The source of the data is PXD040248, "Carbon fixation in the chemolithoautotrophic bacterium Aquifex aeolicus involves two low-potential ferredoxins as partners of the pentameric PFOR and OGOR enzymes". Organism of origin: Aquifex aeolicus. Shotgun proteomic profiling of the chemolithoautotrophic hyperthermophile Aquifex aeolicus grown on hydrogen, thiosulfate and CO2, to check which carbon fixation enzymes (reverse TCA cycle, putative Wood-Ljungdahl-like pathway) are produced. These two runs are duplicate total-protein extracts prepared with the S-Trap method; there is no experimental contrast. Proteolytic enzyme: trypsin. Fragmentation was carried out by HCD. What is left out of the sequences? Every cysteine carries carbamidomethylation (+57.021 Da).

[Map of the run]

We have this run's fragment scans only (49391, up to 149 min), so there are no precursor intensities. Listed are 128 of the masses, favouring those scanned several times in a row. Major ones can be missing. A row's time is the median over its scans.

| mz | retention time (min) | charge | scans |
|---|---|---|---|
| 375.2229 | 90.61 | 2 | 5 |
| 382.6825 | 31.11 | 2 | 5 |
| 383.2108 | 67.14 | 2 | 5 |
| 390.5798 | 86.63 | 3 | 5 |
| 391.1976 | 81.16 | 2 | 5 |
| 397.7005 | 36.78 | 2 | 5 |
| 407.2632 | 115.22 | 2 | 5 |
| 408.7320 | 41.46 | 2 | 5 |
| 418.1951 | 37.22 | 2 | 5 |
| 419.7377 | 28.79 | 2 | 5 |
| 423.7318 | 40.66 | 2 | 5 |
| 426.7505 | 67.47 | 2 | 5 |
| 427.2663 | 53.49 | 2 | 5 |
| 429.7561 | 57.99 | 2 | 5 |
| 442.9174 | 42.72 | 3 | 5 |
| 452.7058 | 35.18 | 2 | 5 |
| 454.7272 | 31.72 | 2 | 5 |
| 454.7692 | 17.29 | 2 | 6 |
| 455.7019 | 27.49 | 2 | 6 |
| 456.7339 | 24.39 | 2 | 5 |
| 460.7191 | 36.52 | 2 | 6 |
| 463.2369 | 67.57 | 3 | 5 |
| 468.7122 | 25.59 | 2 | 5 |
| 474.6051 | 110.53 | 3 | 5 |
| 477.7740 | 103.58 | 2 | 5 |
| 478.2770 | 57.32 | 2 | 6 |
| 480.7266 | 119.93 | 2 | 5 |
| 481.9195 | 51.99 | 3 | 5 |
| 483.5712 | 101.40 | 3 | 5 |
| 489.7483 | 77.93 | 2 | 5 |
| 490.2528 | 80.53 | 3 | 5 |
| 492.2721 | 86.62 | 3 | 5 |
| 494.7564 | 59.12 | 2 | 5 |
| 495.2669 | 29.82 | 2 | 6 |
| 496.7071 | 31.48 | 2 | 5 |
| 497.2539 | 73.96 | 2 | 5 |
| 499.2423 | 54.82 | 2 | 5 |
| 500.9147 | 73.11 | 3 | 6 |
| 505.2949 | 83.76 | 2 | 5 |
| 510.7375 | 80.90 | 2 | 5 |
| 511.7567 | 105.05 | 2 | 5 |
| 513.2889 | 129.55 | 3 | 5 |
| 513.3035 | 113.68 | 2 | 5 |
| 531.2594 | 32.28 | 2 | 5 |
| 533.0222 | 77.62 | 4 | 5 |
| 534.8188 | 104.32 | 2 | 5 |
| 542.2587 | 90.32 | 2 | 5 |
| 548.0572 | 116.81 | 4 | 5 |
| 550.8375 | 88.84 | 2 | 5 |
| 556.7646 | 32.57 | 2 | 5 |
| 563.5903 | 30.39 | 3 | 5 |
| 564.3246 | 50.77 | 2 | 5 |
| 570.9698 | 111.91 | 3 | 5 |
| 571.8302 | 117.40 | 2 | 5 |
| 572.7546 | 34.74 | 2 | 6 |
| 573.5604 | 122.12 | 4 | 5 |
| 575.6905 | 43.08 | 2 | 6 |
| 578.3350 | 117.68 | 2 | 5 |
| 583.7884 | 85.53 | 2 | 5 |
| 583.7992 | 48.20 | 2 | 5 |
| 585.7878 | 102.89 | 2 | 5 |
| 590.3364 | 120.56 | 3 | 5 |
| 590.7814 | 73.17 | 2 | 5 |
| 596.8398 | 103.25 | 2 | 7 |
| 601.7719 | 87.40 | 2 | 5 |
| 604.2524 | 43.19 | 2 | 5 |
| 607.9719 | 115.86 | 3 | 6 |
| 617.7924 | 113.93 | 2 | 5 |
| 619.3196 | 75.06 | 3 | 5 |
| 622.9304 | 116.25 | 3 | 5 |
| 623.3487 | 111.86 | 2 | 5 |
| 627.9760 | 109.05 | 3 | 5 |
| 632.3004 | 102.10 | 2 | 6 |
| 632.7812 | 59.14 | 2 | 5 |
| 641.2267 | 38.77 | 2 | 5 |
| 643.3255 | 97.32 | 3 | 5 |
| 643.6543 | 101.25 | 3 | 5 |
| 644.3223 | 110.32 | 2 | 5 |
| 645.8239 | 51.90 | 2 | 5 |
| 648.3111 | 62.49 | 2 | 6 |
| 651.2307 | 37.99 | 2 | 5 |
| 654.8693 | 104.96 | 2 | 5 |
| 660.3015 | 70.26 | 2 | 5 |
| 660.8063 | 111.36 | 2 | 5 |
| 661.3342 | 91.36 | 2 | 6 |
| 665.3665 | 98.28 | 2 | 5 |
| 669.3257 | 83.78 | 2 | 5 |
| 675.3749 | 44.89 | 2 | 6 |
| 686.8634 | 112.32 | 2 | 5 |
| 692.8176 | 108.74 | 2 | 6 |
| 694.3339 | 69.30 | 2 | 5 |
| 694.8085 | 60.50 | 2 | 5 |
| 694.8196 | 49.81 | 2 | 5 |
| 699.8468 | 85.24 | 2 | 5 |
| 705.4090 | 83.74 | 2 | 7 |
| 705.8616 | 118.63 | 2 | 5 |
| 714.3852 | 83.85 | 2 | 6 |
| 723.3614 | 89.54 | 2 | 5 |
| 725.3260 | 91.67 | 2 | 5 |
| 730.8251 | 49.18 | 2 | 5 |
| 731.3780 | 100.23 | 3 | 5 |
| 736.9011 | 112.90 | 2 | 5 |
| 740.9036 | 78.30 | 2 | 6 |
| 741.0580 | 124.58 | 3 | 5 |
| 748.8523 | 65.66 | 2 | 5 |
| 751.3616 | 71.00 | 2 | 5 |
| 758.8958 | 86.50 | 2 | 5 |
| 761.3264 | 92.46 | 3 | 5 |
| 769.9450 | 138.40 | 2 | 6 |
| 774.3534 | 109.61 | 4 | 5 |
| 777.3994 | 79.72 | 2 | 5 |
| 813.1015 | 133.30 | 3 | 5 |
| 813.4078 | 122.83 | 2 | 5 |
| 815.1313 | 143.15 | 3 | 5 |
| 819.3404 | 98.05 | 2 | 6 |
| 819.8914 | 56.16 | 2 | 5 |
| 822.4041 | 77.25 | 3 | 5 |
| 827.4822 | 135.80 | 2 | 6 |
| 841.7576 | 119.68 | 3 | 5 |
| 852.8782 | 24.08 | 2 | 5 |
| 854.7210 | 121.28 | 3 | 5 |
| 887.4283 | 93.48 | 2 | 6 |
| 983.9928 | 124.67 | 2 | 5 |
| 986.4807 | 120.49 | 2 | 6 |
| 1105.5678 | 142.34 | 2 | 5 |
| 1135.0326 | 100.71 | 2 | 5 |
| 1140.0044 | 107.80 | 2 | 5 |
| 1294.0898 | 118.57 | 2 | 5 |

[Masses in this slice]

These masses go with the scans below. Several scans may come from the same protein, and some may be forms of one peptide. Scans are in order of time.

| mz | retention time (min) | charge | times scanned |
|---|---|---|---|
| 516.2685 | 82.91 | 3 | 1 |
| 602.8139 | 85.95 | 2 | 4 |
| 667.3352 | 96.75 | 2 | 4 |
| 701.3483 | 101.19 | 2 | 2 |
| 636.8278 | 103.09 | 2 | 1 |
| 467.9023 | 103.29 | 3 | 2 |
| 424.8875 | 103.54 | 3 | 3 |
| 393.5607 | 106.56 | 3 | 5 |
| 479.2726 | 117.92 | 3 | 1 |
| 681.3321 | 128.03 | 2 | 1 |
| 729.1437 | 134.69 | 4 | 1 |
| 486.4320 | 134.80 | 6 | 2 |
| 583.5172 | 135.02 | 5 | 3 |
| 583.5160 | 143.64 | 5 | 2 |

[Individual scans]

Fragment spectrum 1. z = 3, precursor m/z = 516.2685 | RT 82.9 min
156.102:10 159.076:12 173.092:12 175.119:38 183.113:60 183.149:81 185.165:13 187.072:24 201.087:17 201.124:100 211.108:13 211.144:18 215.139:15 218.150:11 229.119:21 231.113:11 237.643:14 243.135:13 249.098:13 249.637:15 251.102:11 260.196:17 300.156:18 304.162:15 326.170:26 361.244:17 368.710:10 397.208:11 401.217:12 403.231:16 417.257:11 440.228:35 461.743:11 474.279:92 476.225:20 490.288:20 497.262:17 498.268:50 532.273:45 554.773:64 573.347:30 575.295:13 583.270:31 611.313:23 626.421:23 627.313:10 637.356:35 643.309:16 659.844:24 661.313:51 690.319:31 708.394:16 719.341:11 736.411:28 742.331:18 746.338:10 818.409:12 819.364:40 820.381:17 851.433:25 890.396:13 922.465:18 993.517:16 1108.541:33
Peak assignments: 201.124 a2 | 474.279 y5 | 554.773 y11++ | 175.119 y1 | 440.228 y13+++ | 1108.541 y11 | 583.270 int PIDAAD | 573.347 y6 | 736.411 y7 | 326.170 b3 | 851.433 y8 | 659.844 y13++ | 611.313 y12++ | 229.119 b2 | 922.465 y9 | 497.262 y10++ | 993.517 y10 | 237.643 y5++ | 211.108 b2-H2O | 417.257 y4 | 397.208 int PIDA | 461.743 y9++ | 368.710 y7++
Likeliest peptide: EVPIDAADYVGGKGR
Reliability: very strong
Protein: OsmC family peroxiredoxin (aq_1515, O67481)
Further peaks fit a co-eluting peptide: AEVVASTFDEPPER (3+, m/z 516.25): 201.087 b2 | 300.156 b3 | 304.162 y2 | 401.217 y3 | 498.268 y4 | 627.313 y5

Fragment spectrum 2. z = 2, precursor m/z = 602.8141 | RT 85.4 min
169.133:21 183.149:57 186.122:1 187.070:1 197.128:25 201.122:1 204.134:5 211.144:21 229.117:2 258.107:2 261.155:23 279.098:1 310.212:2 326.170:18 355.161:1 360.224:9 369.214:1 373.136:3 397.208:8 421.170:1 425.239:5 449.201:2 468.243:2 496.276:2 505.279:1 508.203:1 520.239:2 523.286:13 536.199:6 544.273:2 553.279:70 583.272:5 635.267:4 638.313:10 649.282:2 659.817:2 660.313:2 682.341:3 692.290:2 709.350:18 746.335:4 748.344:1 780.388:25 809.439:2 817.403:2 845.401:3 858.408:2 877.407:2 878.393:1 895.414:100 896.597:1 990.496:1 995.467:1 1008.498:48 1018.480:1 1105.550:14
Peak assignments: 895.414 y9 | 553.279 y11++ | 183.149 int PI-CO | 1008.498 y10 | 197.128 b2 | 780.388 y8 | 261.155 y3 | 211.144 int PI | 169.133 a2 | 709.350 y7 | 326.170 int PID | 1105.550 y11 | 523.286 y5 | 638.313 y6 | 360.224 y4 | 397.208 int PIDA | 204.134 y2 | 425.239 b4 | 583.272 int PIDAAD | 373.136 int DAAD | 682.341 b7 | 845.401 b8 | 468.243 int PIDAA | 877.407 y9-H2O | 544.273 y11-H2O++ | 310.212 b3 | 229.117 int ID | 258.107 int DAA | 449.201 int ADYV | 496.276 b5 | 817.403 a8 | 990.496 y10-H2O | 878.393 y9-NH3 | 186.122 y2-H2O | 421.170 int AADY | 201.122 int ID-CO | 279.098 int DY | 187.070 int DA
Likeliest peptide: VPIDAADYVGGK
Reliability: very strong
Protein: OsmC family peroxiredoxin (aq_1515, O67481)

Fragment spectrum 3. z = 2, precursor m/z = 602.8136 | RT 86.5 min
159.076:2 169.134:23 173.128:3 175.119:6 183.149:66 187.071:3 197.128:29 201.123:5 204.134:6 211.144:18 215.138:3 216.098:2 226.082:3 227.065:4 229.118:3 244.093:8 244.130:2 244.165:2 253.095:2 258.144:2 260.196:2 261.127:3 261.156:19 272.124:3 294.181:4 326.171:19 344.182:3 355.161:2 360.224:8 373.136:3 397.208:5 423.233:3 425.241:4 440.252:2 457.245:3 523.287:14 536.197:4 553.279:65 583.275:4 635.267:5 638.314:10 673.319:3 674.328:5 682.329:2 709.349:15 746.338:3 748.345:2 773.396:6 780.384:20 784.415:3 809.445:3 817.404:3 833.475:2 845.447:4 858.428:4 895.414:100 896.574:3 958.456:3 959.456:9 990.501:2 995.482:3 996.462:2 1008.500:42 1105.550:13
Same precursor as scan 2. Recurring here: that scan's y5, y6, y7, y8, y9, y10, y11 and y11++.
Peak assignments: 895.414 y9 | 183.149 int PI-CO | 553.279 y11++ | 1008.500 y10 | 197.128 b2 | 169.134 a2 | 780.384 y8 | 326.171 int PID | 261.156 y3 | 211.144 int PI | 709.349 y7 | 523.287 y5 | 1105.550 y11 | 638.314 y6 | 360.224 y4 | 204.134 y2 | 201.123 int ID-CO | 397.208 int PIDA | 425.241 b4 | 583.275 int PIDAAD | 373.136 int DAAD | 187.071 int DA | 229.118 int ID | 244.130 y3-NH3 | 159.076 int DA-CO
Likeliest peptide: VPIDAADYVGGK
Reliability: very strong
Protein: OsmC family peroxiredoxin (aq_1515, O67481)

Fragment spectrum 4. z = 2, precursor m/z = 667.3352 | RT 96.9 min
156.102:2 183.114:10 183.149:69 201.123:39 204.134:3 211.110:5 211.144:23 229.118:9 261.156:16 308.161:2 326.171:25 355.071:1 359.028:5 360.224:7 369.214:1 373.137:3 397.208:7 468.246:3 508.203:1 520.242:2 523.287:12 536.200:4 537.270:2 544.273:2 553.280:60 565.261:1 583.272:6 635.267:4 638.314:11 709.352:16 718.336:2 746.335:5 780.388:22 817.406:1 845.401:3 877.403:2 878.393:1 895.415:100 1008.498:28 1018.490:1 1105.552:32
Against scan 2, the neutral mass is about 129.04 Da heavier. The peaks in common include that scan's y5, y6, y7, y8, y9, y10, y11 and y11++. Moved by the same mass: that scan's b2 to 326.171 (b3 here).
Peak assignments: 895.415 y9 | 183.149 int PI-CO | 553.280 y11++ | 201.123 a2 | 1105.552 y11 | 1008.498 y10 | 326.171 b3 | 211.144 int PI | 780.388 y8 | 261.156 y3 | 709.352 y7 | 523.287 y5 | 638.314 y6 | 229.118 b2 | 397.208 int PIDA | 360.224 y4 | 583.272 int PIDAAD | 211.110 b2-H2O | 204.134 y2 | 373.137 int DAAD | 468.246 int PIDAA | 544.273 y11-H2O++ | 308.161 b3-H2O | 877.403 y9-H2O | 878.393 y9-NH3
Likeliest peptide: EVPIDAADYVGGK
Reliability: very strong
Protein: OsmC family peroxiredoxin (aq_1515, O67481)

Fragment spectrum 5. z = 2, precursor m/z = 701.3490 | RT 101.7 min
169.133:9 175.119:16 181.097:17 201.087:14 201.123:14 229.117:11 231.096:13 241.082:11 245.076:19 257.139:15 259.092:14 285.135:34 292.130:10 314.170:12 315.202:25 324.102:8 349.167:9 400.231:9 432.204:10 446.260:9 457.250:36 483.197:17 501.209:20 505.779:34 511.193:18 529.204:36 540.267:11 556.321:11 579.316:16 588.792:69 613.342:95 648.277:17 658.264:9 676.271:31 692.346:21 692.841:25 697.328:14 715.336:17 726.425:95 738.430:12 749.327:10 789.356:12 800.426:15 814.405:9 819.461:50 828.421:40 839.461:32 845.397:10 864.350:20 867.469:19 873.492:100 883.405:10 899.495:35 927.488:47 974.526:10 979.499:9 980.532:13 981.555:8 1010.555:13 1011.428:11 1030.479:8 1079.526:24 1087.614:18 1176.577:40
Peak assignments: 873.492 y9 | 613.342 y7 | 726.425 y8 | 529.204 b4 | 457.250 y5 | 505.779 y10++ | 285.135 int FH | 676.271 b5 | 692.841 prec-NH3++ | 692.346 prec-H2O++ | 501.209 a4 | 245.076 b2 | 511.193 b4-H2O | 648.277 a5 | 579.316 y11++ | 175.119 y1 | 257.139 int FH-CO | 1010.555 y10 | 789.356 b6 | 556.321 y6 | 432.204 int FHF | 658.264 b5-H2O | 400.231 y4
Likeliest peptide: EDFHFIGVGPAGR
Reliability: very strong
Protein: OsmC family peroxiredoxin (aq_1515, O67481)
Further peaks fit a co-eluting peptide: RAEQETLVPPVEVYETDK (3+, m/z 701.69): 715.336 b6 | 828.421 b7 | 883.405 y7 | 927.488 b8 | 1079.526 y9 | 1176.577 y10

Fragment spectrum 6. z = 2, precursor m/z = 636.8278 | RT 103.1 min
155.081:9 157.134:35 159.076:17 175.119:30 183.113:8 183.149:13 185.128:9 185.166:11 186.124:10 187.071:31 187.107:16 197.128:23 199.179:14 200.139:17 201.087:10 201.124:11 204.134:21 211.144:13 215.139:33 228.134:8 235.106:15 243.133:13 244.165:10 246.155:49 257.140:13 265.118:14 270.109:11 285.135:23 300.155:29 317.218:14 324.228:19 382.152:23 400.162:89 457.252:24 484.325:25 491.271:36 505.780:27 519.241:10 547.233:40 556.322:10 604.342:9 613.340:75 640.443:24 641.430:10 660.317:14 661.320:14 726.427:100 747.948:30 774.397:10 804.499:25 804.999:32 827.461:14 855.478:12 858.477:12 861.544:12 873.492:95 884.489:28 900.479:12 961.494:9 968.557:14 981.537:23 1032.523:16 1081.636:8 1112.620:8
Compared with scan 5, this peptide measures about 129.04 Da lighter. Recurring here: scan 5's y1, y5, y6, y7, y8, y9 and y10++. Moved by the same mass: scan 5's b4 to 400.162 (b3 here), b5 to 547.233 (b4 here), b6 to 660.317 (b5 here).
Peak assignments: 726.427 y8 | 873.492 y9 | 400.162 b3 | 613.340 y7 | 547.233 b4 | 175.119 y1 | 505.780 y10++ | 457.252 y5 | 382.152 b3-H2O | 235.106 a2 | 660.317 b5 | 556.322 y6
Likeliest peptide: DFHFIGVGPAGR
Reliability: very strong
Protein: OsmC family peroxiredoxin (aq_1515, O67481)

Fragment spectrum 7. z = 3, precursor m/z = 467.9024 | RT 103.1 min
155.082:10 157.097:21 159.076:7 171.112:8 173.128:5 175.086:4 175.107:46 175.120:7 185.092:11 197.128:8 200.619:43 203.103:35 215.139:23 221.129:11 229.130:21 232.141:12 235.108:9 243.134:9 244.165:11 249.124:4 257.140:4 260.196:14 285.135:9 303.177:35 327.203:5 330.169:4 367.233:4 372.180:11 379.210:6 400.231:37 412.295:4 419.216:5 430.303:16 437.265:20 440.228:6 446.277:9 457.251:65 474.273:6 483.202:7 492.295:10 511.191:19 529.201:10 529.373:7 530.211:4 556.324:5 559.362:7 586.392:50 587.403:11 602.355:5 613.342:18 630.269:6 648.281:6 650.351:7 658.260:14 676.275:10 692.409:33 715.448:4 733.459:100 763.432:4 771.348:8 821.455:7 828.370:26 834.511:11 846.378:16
Same neutral mass as scan 5, in a different charge state. The peaks in common include scan 5's b4, b5, y1, y4, y5, y6 and y7.
Peak assignments: 457.251 y5 | 200.619 y4++ | 400.231 y4 | 303.177 y3 | 828.370 b7-H2O | 229.130 y5++ | 511.191 b4-H2O | 613.342 y7 | 846.378 b7 | 658.260 b5-H2O | 232.141 y2 | 676.275 b5 | 529.201 b4 | 771.348 b6-H2O | 175.120 y1 | 440.228 y5-NH3 | 648.281 a5 | 327.203 int IGVG | 556.324 y6
Likeliest peptide: EDFHFIGVGPAGR
Reliability: very strong
Protein: OsmC family peroxiredoxin (aq_1515, O67481)

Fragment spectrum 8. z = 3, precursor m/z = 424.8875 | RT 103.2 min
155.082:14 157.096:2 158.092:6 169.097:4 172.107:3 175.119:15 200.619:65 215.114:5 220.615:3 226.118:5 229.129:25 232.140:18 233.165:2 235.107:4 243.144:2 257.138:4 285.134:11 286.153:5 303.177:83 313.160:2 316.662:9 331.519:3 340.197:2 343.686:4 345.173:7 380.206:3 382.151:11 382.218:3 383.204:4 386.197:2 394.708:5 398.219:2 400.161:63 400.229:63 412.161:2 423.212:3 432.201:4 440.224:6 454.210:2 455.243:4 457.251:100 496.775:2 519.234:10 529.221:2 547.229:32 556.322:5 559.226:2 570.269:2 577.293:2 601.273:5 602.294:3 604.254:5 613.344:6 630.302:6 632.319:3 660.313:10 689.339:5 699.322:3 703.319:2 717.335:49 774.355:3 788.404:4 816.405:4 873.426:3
The same neutral mass as scan 6, at another charge and at about the same time. The peaks in common include scan 6's b3, b4, b5, y1, y5, y6 and y7.
Peak assignments: 457.251 y5 | 303.177 y3 | 200.619 y4++ | 400.229 y4 | 400.161 b3 | 717.335 b6 | 547.229 b4 | 229.129 y5++ | 232.140 y2 | 175.119 y1 | 155.082 int GP | 382.151 b3-H2O | 285.134 int FH | 660.313 b5 | 519.234 a4 | 613.344 y7 | 158.092 y1-NH3 | 440.224 y5-NH3 | 226.118 int GPA | 689.339 a6 | 215.114 y2-NH3 | 556.322 y6 | 286.153 y3-NH3 | 383.204 y4-NH3 | 169.097 int PA | 235.107 a2 | 455.243 int HFIG | 257.138 int FH-CO | 432.201 int FHF | 788.404 a7 | 816.405 b7 | 632.319 a5 | 873.426 b8 | 220.615 y5-NH3++ | 382.218 y4-H2O | 699.322 b6-H2O | 157.096 int GV | 398.219 int HFI | 529.221 b4-H2O
Likeliest peptide: DFHFIGVGPAGR
Reliability: very strong
Protein: OsmC family peroxiredoxin (aq_1515, O67481)

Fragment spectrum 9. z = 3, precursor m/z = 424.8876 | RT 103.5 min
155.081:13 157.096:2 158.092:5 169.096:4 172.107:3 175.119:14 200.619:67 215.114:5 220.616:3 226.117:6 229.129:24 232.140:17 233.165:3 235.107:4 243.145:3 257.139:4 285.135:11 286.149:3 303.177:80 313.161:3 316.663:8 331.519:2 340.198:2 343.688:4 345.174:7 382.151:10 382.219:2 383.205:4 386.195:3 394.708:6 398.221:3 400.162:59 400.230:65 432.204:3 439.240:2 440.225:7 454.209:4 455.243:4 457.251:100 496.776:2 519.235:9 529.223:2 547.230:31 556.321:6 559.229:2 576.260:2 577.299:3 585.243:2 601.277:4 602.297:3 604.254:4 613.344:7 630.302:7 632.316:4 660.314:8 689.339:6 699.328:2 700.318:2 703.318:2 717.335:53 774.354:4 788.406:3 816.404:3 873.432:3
The same neutral mass as scan 6, in a different charge state and at about the same time. The peaks in common include that scan's b3, b4, b5, y1, y5, y6 and y7.
Peak assignments: 457.251 y5 | 303.177 y3 | 200.619 y4++ | 400.230 y4 | 400.162 b3 | 717.335 b6 | 547.230 b4 | 229.129 y5++ | 232.140 y2 | 175.119 y1 | 155.081 int GP | 285.135 int FH | 382.151 b3-H2O | 519.235 a4 | 660.314 b5 | 613.344 y7 | 440.225 y5-NH3 | 226.117 int GPA | 689.339 a6 | 556.321 y6 | 158.092 y1-NH3 | 215.114 y2-NH3 | 257.139 int FH-CO | 383.205 y4-NH3 | 632.316 a5 | 455.243 int HFIG | 235.107 a2 | 169.096 int PA | 432.204 int FHF | 816.404 b7 | 873.432 b8 | 286.149 y3-NH3 | 220.616 y5-NH3++ | 788.406 a7 | 398.221 int HFI | 157.096 int GV | 699.328 b6-H2O | 382.219 y4-H2O | 529.223 b4-H2O
Likeliest peptide: DFHFIGVGPAGR
Reliability: very strong
Protein: OsmC family peroxiredoxin (aq_1515, O67481)

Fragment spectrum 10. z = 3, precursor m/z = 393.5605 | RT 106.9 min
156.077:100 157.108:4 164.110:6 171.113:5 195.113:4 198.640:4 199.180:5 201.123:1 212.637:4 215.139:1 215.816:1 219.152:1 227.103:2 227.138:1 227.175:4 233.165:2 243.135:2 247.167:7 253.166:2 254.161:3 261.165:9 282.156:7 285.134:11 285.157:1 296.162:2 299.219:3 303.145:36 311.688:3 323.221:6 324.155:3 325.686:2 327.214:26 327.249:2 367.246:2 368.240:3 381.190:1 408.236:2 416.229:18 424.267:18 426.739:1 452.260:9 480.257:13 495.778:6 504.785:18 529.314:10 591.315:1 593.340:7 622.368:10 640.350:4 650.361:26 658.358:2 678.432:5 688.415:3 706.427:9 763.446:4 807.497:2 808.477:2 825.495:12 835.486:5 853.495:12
Peak assignments: 156.077 y1 | 303.145 y2 | 650.361 b6 | 327.214 b3 | 416.229 y3 | 504.785 y8++ | 424.267 b4 | 480.257 int RPPE | 285.134 y2-H2O | 622.368 a6 | 529.314 y4 | 261.165 b5++ | 495.778 y8-H2O++ | 164.110 b3++ | 171.113 b2 | 199.180 int LL-CO | 212.637 b4++ | 763.446 b7 | 195.113 int PP | 640.350 y5-H2O | 227.175 int LL | 324.155 int PPE | 254.161 int RP | 299.219 a3 | 227.103 int PE | 658.358 y5 | 367.246 int IRP | 325.686 b6++ | 243.135 int EL | 426.739 y7++ | 215.139 int EL-CO
Likeliest peptide: GIRPPELLFH
Reliability: very strong
Protein: OsmC family peroxiredoxin (aq_1515, O67481)

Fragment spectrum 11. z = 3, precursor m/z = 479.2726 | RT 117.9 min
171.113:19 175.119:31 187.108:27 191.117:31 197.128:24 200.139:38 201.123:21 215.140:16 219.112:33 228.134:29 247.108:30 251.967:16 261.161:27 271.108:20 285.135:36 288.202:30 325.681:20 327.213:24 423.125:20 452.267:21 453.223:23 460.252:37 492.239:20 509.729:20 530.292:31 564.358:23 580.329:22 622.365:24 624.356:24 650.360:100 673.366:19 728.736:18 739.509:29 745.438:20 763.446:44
Against scan 10, this peptide measures about 257.14 Da heavier. Shared peaks include that scan's b2, b3, b5++, b6, b6++ and b7. Moved by the same mass: scan 10's y3 to 673.366 (y6 here).
Peak assignments: 650.360 b6 | 763.446 b7 | 261.161 b5++ | 327.213 b3 | 622.365 a6 | 325.681 b6++ | 745.438 b7-H2O | 673.366 y6 | 171.113 b2
Likeliest peptide: GIRPPELLFHSVA
Reliability: very strong
Protein: OsmC family peroxiredoxin (aq_1515, O67481)

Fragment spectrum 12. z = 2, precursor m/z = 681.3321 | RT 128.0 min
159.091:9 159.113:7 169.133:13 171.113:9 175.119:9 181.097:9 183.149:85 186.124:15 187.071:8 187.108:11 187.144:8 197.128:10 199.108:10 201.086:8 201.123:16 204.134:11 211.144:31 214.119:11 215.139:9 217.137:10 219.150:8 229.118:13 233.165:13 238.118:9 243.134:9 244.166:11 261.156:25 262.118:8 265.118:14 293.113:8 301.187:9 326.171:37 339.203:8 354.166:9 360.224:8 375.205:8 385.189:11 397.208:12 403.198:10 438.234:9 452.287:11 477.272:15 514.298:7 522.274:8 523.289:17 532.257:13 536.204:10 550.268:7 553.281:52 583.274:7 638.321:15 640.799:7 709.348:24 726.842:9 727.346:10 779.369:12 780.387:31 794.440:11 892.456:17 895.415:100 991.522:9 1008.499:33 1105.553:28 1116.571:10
Compared with scan 4, the neutral mass is about 27.99 Da heavier. Shared peaks include scan 4's y5, y6, y7, y8, y9, y10, y11 and y11++. Moved by the same mass: that scan's b3 to 354.166.
Peak assignments: 895.415 y9 | 183.149 int PI-CO | 553.281 y11++ | 326.171 a3 | 1008.499 y10 | 780.387 y8 | 211.144 int PI | 1105.553 y11 | 261.156 y3 | 709.348 y7 | 523.289 y5 | 638.321 y6 | 186.124 y2-H2O | 229.118 a2 | 169.133 int VP-CO | 397.208 int PIDA | 187.108 y2-NH3 | 204.134 y2 | 214.119 int VGG | 197.128 int VP | 354.166 b3 | 187.071 int DA | 360.224 y4 | 583.274 int PIDAAD
Likeliest peptide: (fo)-EVPIDAADYVGGK
Reliability: strong
Protein: OsmC family peroxiredoxin (aq_1515, O67481)

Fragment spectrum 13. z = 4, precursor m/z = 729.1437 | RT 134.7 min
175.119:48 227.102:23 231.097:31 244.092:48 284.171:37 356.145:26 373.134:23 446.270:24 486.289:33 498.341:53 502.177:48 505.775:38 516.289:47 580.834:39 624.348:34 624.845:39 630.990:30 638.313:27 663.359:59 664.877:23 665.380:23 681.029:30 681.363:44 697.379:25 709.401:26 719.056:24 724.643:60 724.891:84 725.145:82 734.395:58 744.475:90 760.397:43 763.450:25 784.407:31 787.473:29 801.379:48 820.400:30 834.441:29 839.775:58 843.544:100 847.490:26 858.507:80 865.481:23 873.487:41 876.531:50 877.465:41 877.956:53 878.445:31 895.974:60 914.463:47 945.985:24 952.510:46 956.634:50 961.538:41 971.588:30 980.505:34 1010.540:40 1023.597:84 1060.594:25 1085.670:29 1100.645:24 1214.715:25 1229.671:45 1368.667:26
Peak assignments: 1023.597 b9 | 724.891 prec-NH3++++ | 725.145 prec-NH3++++ iso1 | 724.643 prec-H2O++++ | 895.974 b17++ | 839.775 b23+++ | 876.531 b8 | 952.510 b18++ | 1229.671 b11-H2O | 681.363 b19+++ iso1 | 760.397 y6 | 873.487 y7 | 877.465 y16++ | 1010.540 y8 | 624.845 b11++ iso1 | 580.834 b10++ | 505.775 y8++ | 284.171 y2 | 624.348 b11++ | 784.407 y14++ | 630.990 y17+++ | 681.029 b19+++ | 709.401 b13++ | 763.450 b7 | 945.985 y17++ | 665.380 b12-H2O++ iso1 | 664.877 b12-H2O++ | 227.102 int PE
Likeliest peptide: GIRPPELLFHSVAGCVGIHLYEALHK
Reliability: very strong
Protein: OsmC family peroxiredoxin (aq_1515, O67481)

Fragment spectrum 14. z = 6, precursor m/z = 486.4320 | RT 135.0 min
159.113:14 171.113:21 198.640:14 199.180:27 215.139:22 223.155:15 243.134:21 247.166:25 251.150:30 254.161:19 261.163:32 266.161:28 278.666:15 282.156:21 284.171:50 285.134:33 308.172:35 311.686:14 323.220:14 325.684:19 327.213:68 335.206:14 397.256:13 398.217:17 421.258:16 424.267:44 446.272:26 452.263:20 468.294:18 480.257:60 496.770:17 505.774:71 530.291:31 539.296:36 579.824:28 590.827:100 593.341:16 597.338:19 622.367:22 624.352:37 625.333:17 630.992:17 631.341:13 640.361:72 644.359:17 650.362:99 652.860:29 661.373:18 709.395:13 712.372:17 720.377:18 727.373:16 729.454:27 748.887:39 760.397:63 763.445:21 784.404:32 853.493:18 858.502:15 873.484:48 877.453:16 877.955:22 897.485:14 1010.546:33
The same neutral mass as scan 13, at another charge and at about the same time. The peaks in common include scan 13's y2, y6, y7, y8, y8++, y14++, y16++ and y17+++.
Peak assignments: 590.827 y10++ | 650.362 b6 | 640.361 y11++ | 505.774 y8++ | 327.213 b3 | 760.397 y6 | 480.257 int RPPE | 284.171 y2 | 873.484 y7 | 424.267 b4 | 748.887 y13++ | 624.352 b11++ | 308.172 int GIH | 1010.546 y8 | 285.134 int FH | 784.404 y14++ | 261.163 b5++ | 251.150 int IH | 266.161 y2-H2O | 215.139 int EL-CO | 877.955 y16++ iso1 | 622.367 a6 | 243.134 int EL | 171.113 b2 | 763.445 b7 | 325.684 b6++ | 597.338 y5 | 254.161 int RP | 720.377 y12++ | 468.294 y4 | 496.770 y8-H2O++ | 398.217 int LFH | 630.992 y17+++ | 877.453 y16++ | 421.258 int GIHL | 223.155 int IH-CO | 397.256 y3 | 709.395 b13++
Likeliest peptide: GIRPPELLFHSVAGCVGIHLYEALHK
Reliability: very strong
Protein: OsmC family peroxiredoxin (aq_1515, O67481)

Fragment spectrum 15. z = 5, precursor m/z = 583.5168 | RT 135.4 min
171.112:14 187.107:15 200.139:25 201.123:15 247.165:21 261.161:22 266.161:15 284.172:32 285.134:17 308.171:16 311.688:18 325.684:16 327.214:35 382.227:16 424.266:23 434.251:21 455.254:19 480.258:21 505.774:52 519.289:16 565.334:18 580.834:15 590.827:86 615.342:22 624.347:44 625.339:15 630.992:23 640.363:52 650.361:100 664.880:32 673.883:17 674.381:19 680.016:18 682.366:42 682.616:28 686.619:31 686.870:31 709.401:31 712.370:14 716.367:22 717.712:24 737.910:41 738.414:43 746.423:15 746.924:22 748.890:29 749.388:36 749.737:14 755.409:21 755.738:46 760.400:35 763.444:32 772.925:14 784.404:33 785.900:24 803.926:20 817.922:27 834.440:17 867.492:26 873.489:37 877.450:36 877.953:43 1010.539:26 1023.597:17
Same neutral mass as scan 14, at another charge and at about the same time. Shared peaks include that scan's y8, y8++, y10++, y11++, y13++, y14++, y16++ and y17+++.
Peak assignments: 650.361 b6 | 590.827 y10++ | 640.363 y11++ | 505.774 y8++ | 755.738 y20+++ iso1 | 624.347 b11++ | 877.953 y16++ iso1 | 738.414 b14++ iso1 | 737.910 b14++ | 873.489 y7 | 749.388 y13++ iso1 | 877.450 y16++ | 327.214 b3 | 760.400 y6 | 784.404 y14++ | 664.880 b12-H2O++ | 763.444 b7 | 284.172 y2 | 709.401 b13++ | 748.890 y13++ | 817.922 b15++ | 1010.539 y8 | 717.712 y19+++ | 630.992 y17+++ | 424.266 b4 | 615.342 b11-H2O++ | 261.161 b5++ | 755.409 y20+++ | 480.258 int RPPE | 674.381 b12++ iso1 | 680.016 y18+++ | 673.883 b12++ | 285.134 int FH | 1023.597 b9 | 382.227 b7++ | 325.684 b6++ | 308.171 int GIH | 580.834 b10++ | 187.107 int SV | 266.161 y2-H2O | 746.423 b7-NH3 | 171.112 b2
Likeliest peptide: GIRPPELLFHSVAGCVGIHLYEALHK
Reliability: very strong
Protein: OsmC family peroxiredoxin (aq_1515, O67481)

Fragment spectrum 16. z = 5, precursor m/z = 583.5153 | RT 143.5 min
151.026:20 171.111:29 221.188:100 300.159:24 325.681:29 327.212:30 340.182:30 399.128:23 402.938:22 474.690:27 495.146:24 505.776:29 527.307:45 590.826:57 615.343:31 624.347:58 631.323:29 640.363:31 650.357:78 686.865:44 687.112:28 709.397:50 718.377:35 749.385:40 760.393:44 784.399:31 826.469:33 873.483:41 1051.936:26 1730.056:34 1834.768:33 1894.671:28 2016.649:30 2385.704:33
The same neutral mass as scan 13, at another charge, but 9 min later. Recurring here: that scan's b11++, b13++, y6, y7, y8++ and y14++.
Peak assignments: 650.357 b6 | 624.347 b11++ | 590.826 y10++ | 709.397 b13++ | 760.393 y6 | 873.483 y7 | 640.363 y11++ | 615.343 b11-H2O++ | 784.399 y14++ | 327.212 b3 | 171.111 b2 | 325.681 b6++ | 505.776 y8++
Likeliest peptide: GIRPPELLFHSVAGCVGIHLYEALHK
Reliability: strong
Protein: OsmC family peroxiredoxin (aq_1515, O67481)

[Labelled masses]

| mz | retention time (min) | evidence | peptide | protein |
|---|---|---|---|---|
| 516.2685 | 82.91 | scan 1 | EVPIDAADYVGGKGR | OsmC family peroxiredoxin (O67481) |
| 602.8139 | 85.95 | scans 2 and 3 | VPIDAADYVGGK | OsmC family peroxiredoxin (O67481) |
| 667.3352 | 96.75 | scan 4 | EVPIDAADYVGGK | OsmC family peroxiredoxin (O67481) |
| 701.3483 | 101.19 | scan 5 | EDFHFIGVGPAGR | OsmC family peroxiredoxin (O67481) |
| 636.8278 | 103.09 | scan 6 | DFHFIGVGPAGR | OsmC family peroxiredoxin (O67481) |
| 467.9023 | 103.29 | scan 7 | EDFHFIGVGPAGR | OsmC family peroxiredoxin (O67481) |
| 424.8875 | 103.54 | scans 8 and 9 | DFHFIGVGPAGR | OsmC family peroxiredoxin (O67481) |
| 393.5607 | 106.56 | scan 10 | GIRPPELLFH | OsmC family peroxiredoxin (O67481) |
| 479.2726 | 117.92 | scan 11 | GIRPPELLFHSVA | OsmC family peroxiredoxin (O67481) |
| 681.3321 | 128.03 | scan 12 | (fo)-EVPIDAADYVGGK | OsmC family peroxiredoxin (O67481) |
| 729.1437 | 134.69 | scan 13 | GIRPPELLFHSVAGCVGIHLYEALHK | OsmC family peroxiredoxin (O67481) |
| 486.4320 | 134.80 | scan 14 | GIRPPELLFHSVAGCVGIHLYEALHK | OsmC family peroxiredoxin (O67481) |
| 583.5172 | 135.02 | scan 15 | GIRPPELLFHSVAGCVGIHLYEALHK | OsmC family peroxiredoxin (O67481) |
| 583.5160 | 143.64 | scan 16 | GIRPPELLFHSVAGCVGIHLYEALHK | OsmC family peroxiredoxin (O67481) |

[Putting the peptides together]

- Scans 1, 2, 3, 4, 5, 6, 7, 8, 9, 10, 11, 12, 13, 14, 15 and 16: 8 peptides of OsmC family peroxiredoxin (aq_1515, O67481). These scans cover residues 9-62 of its 138 residues.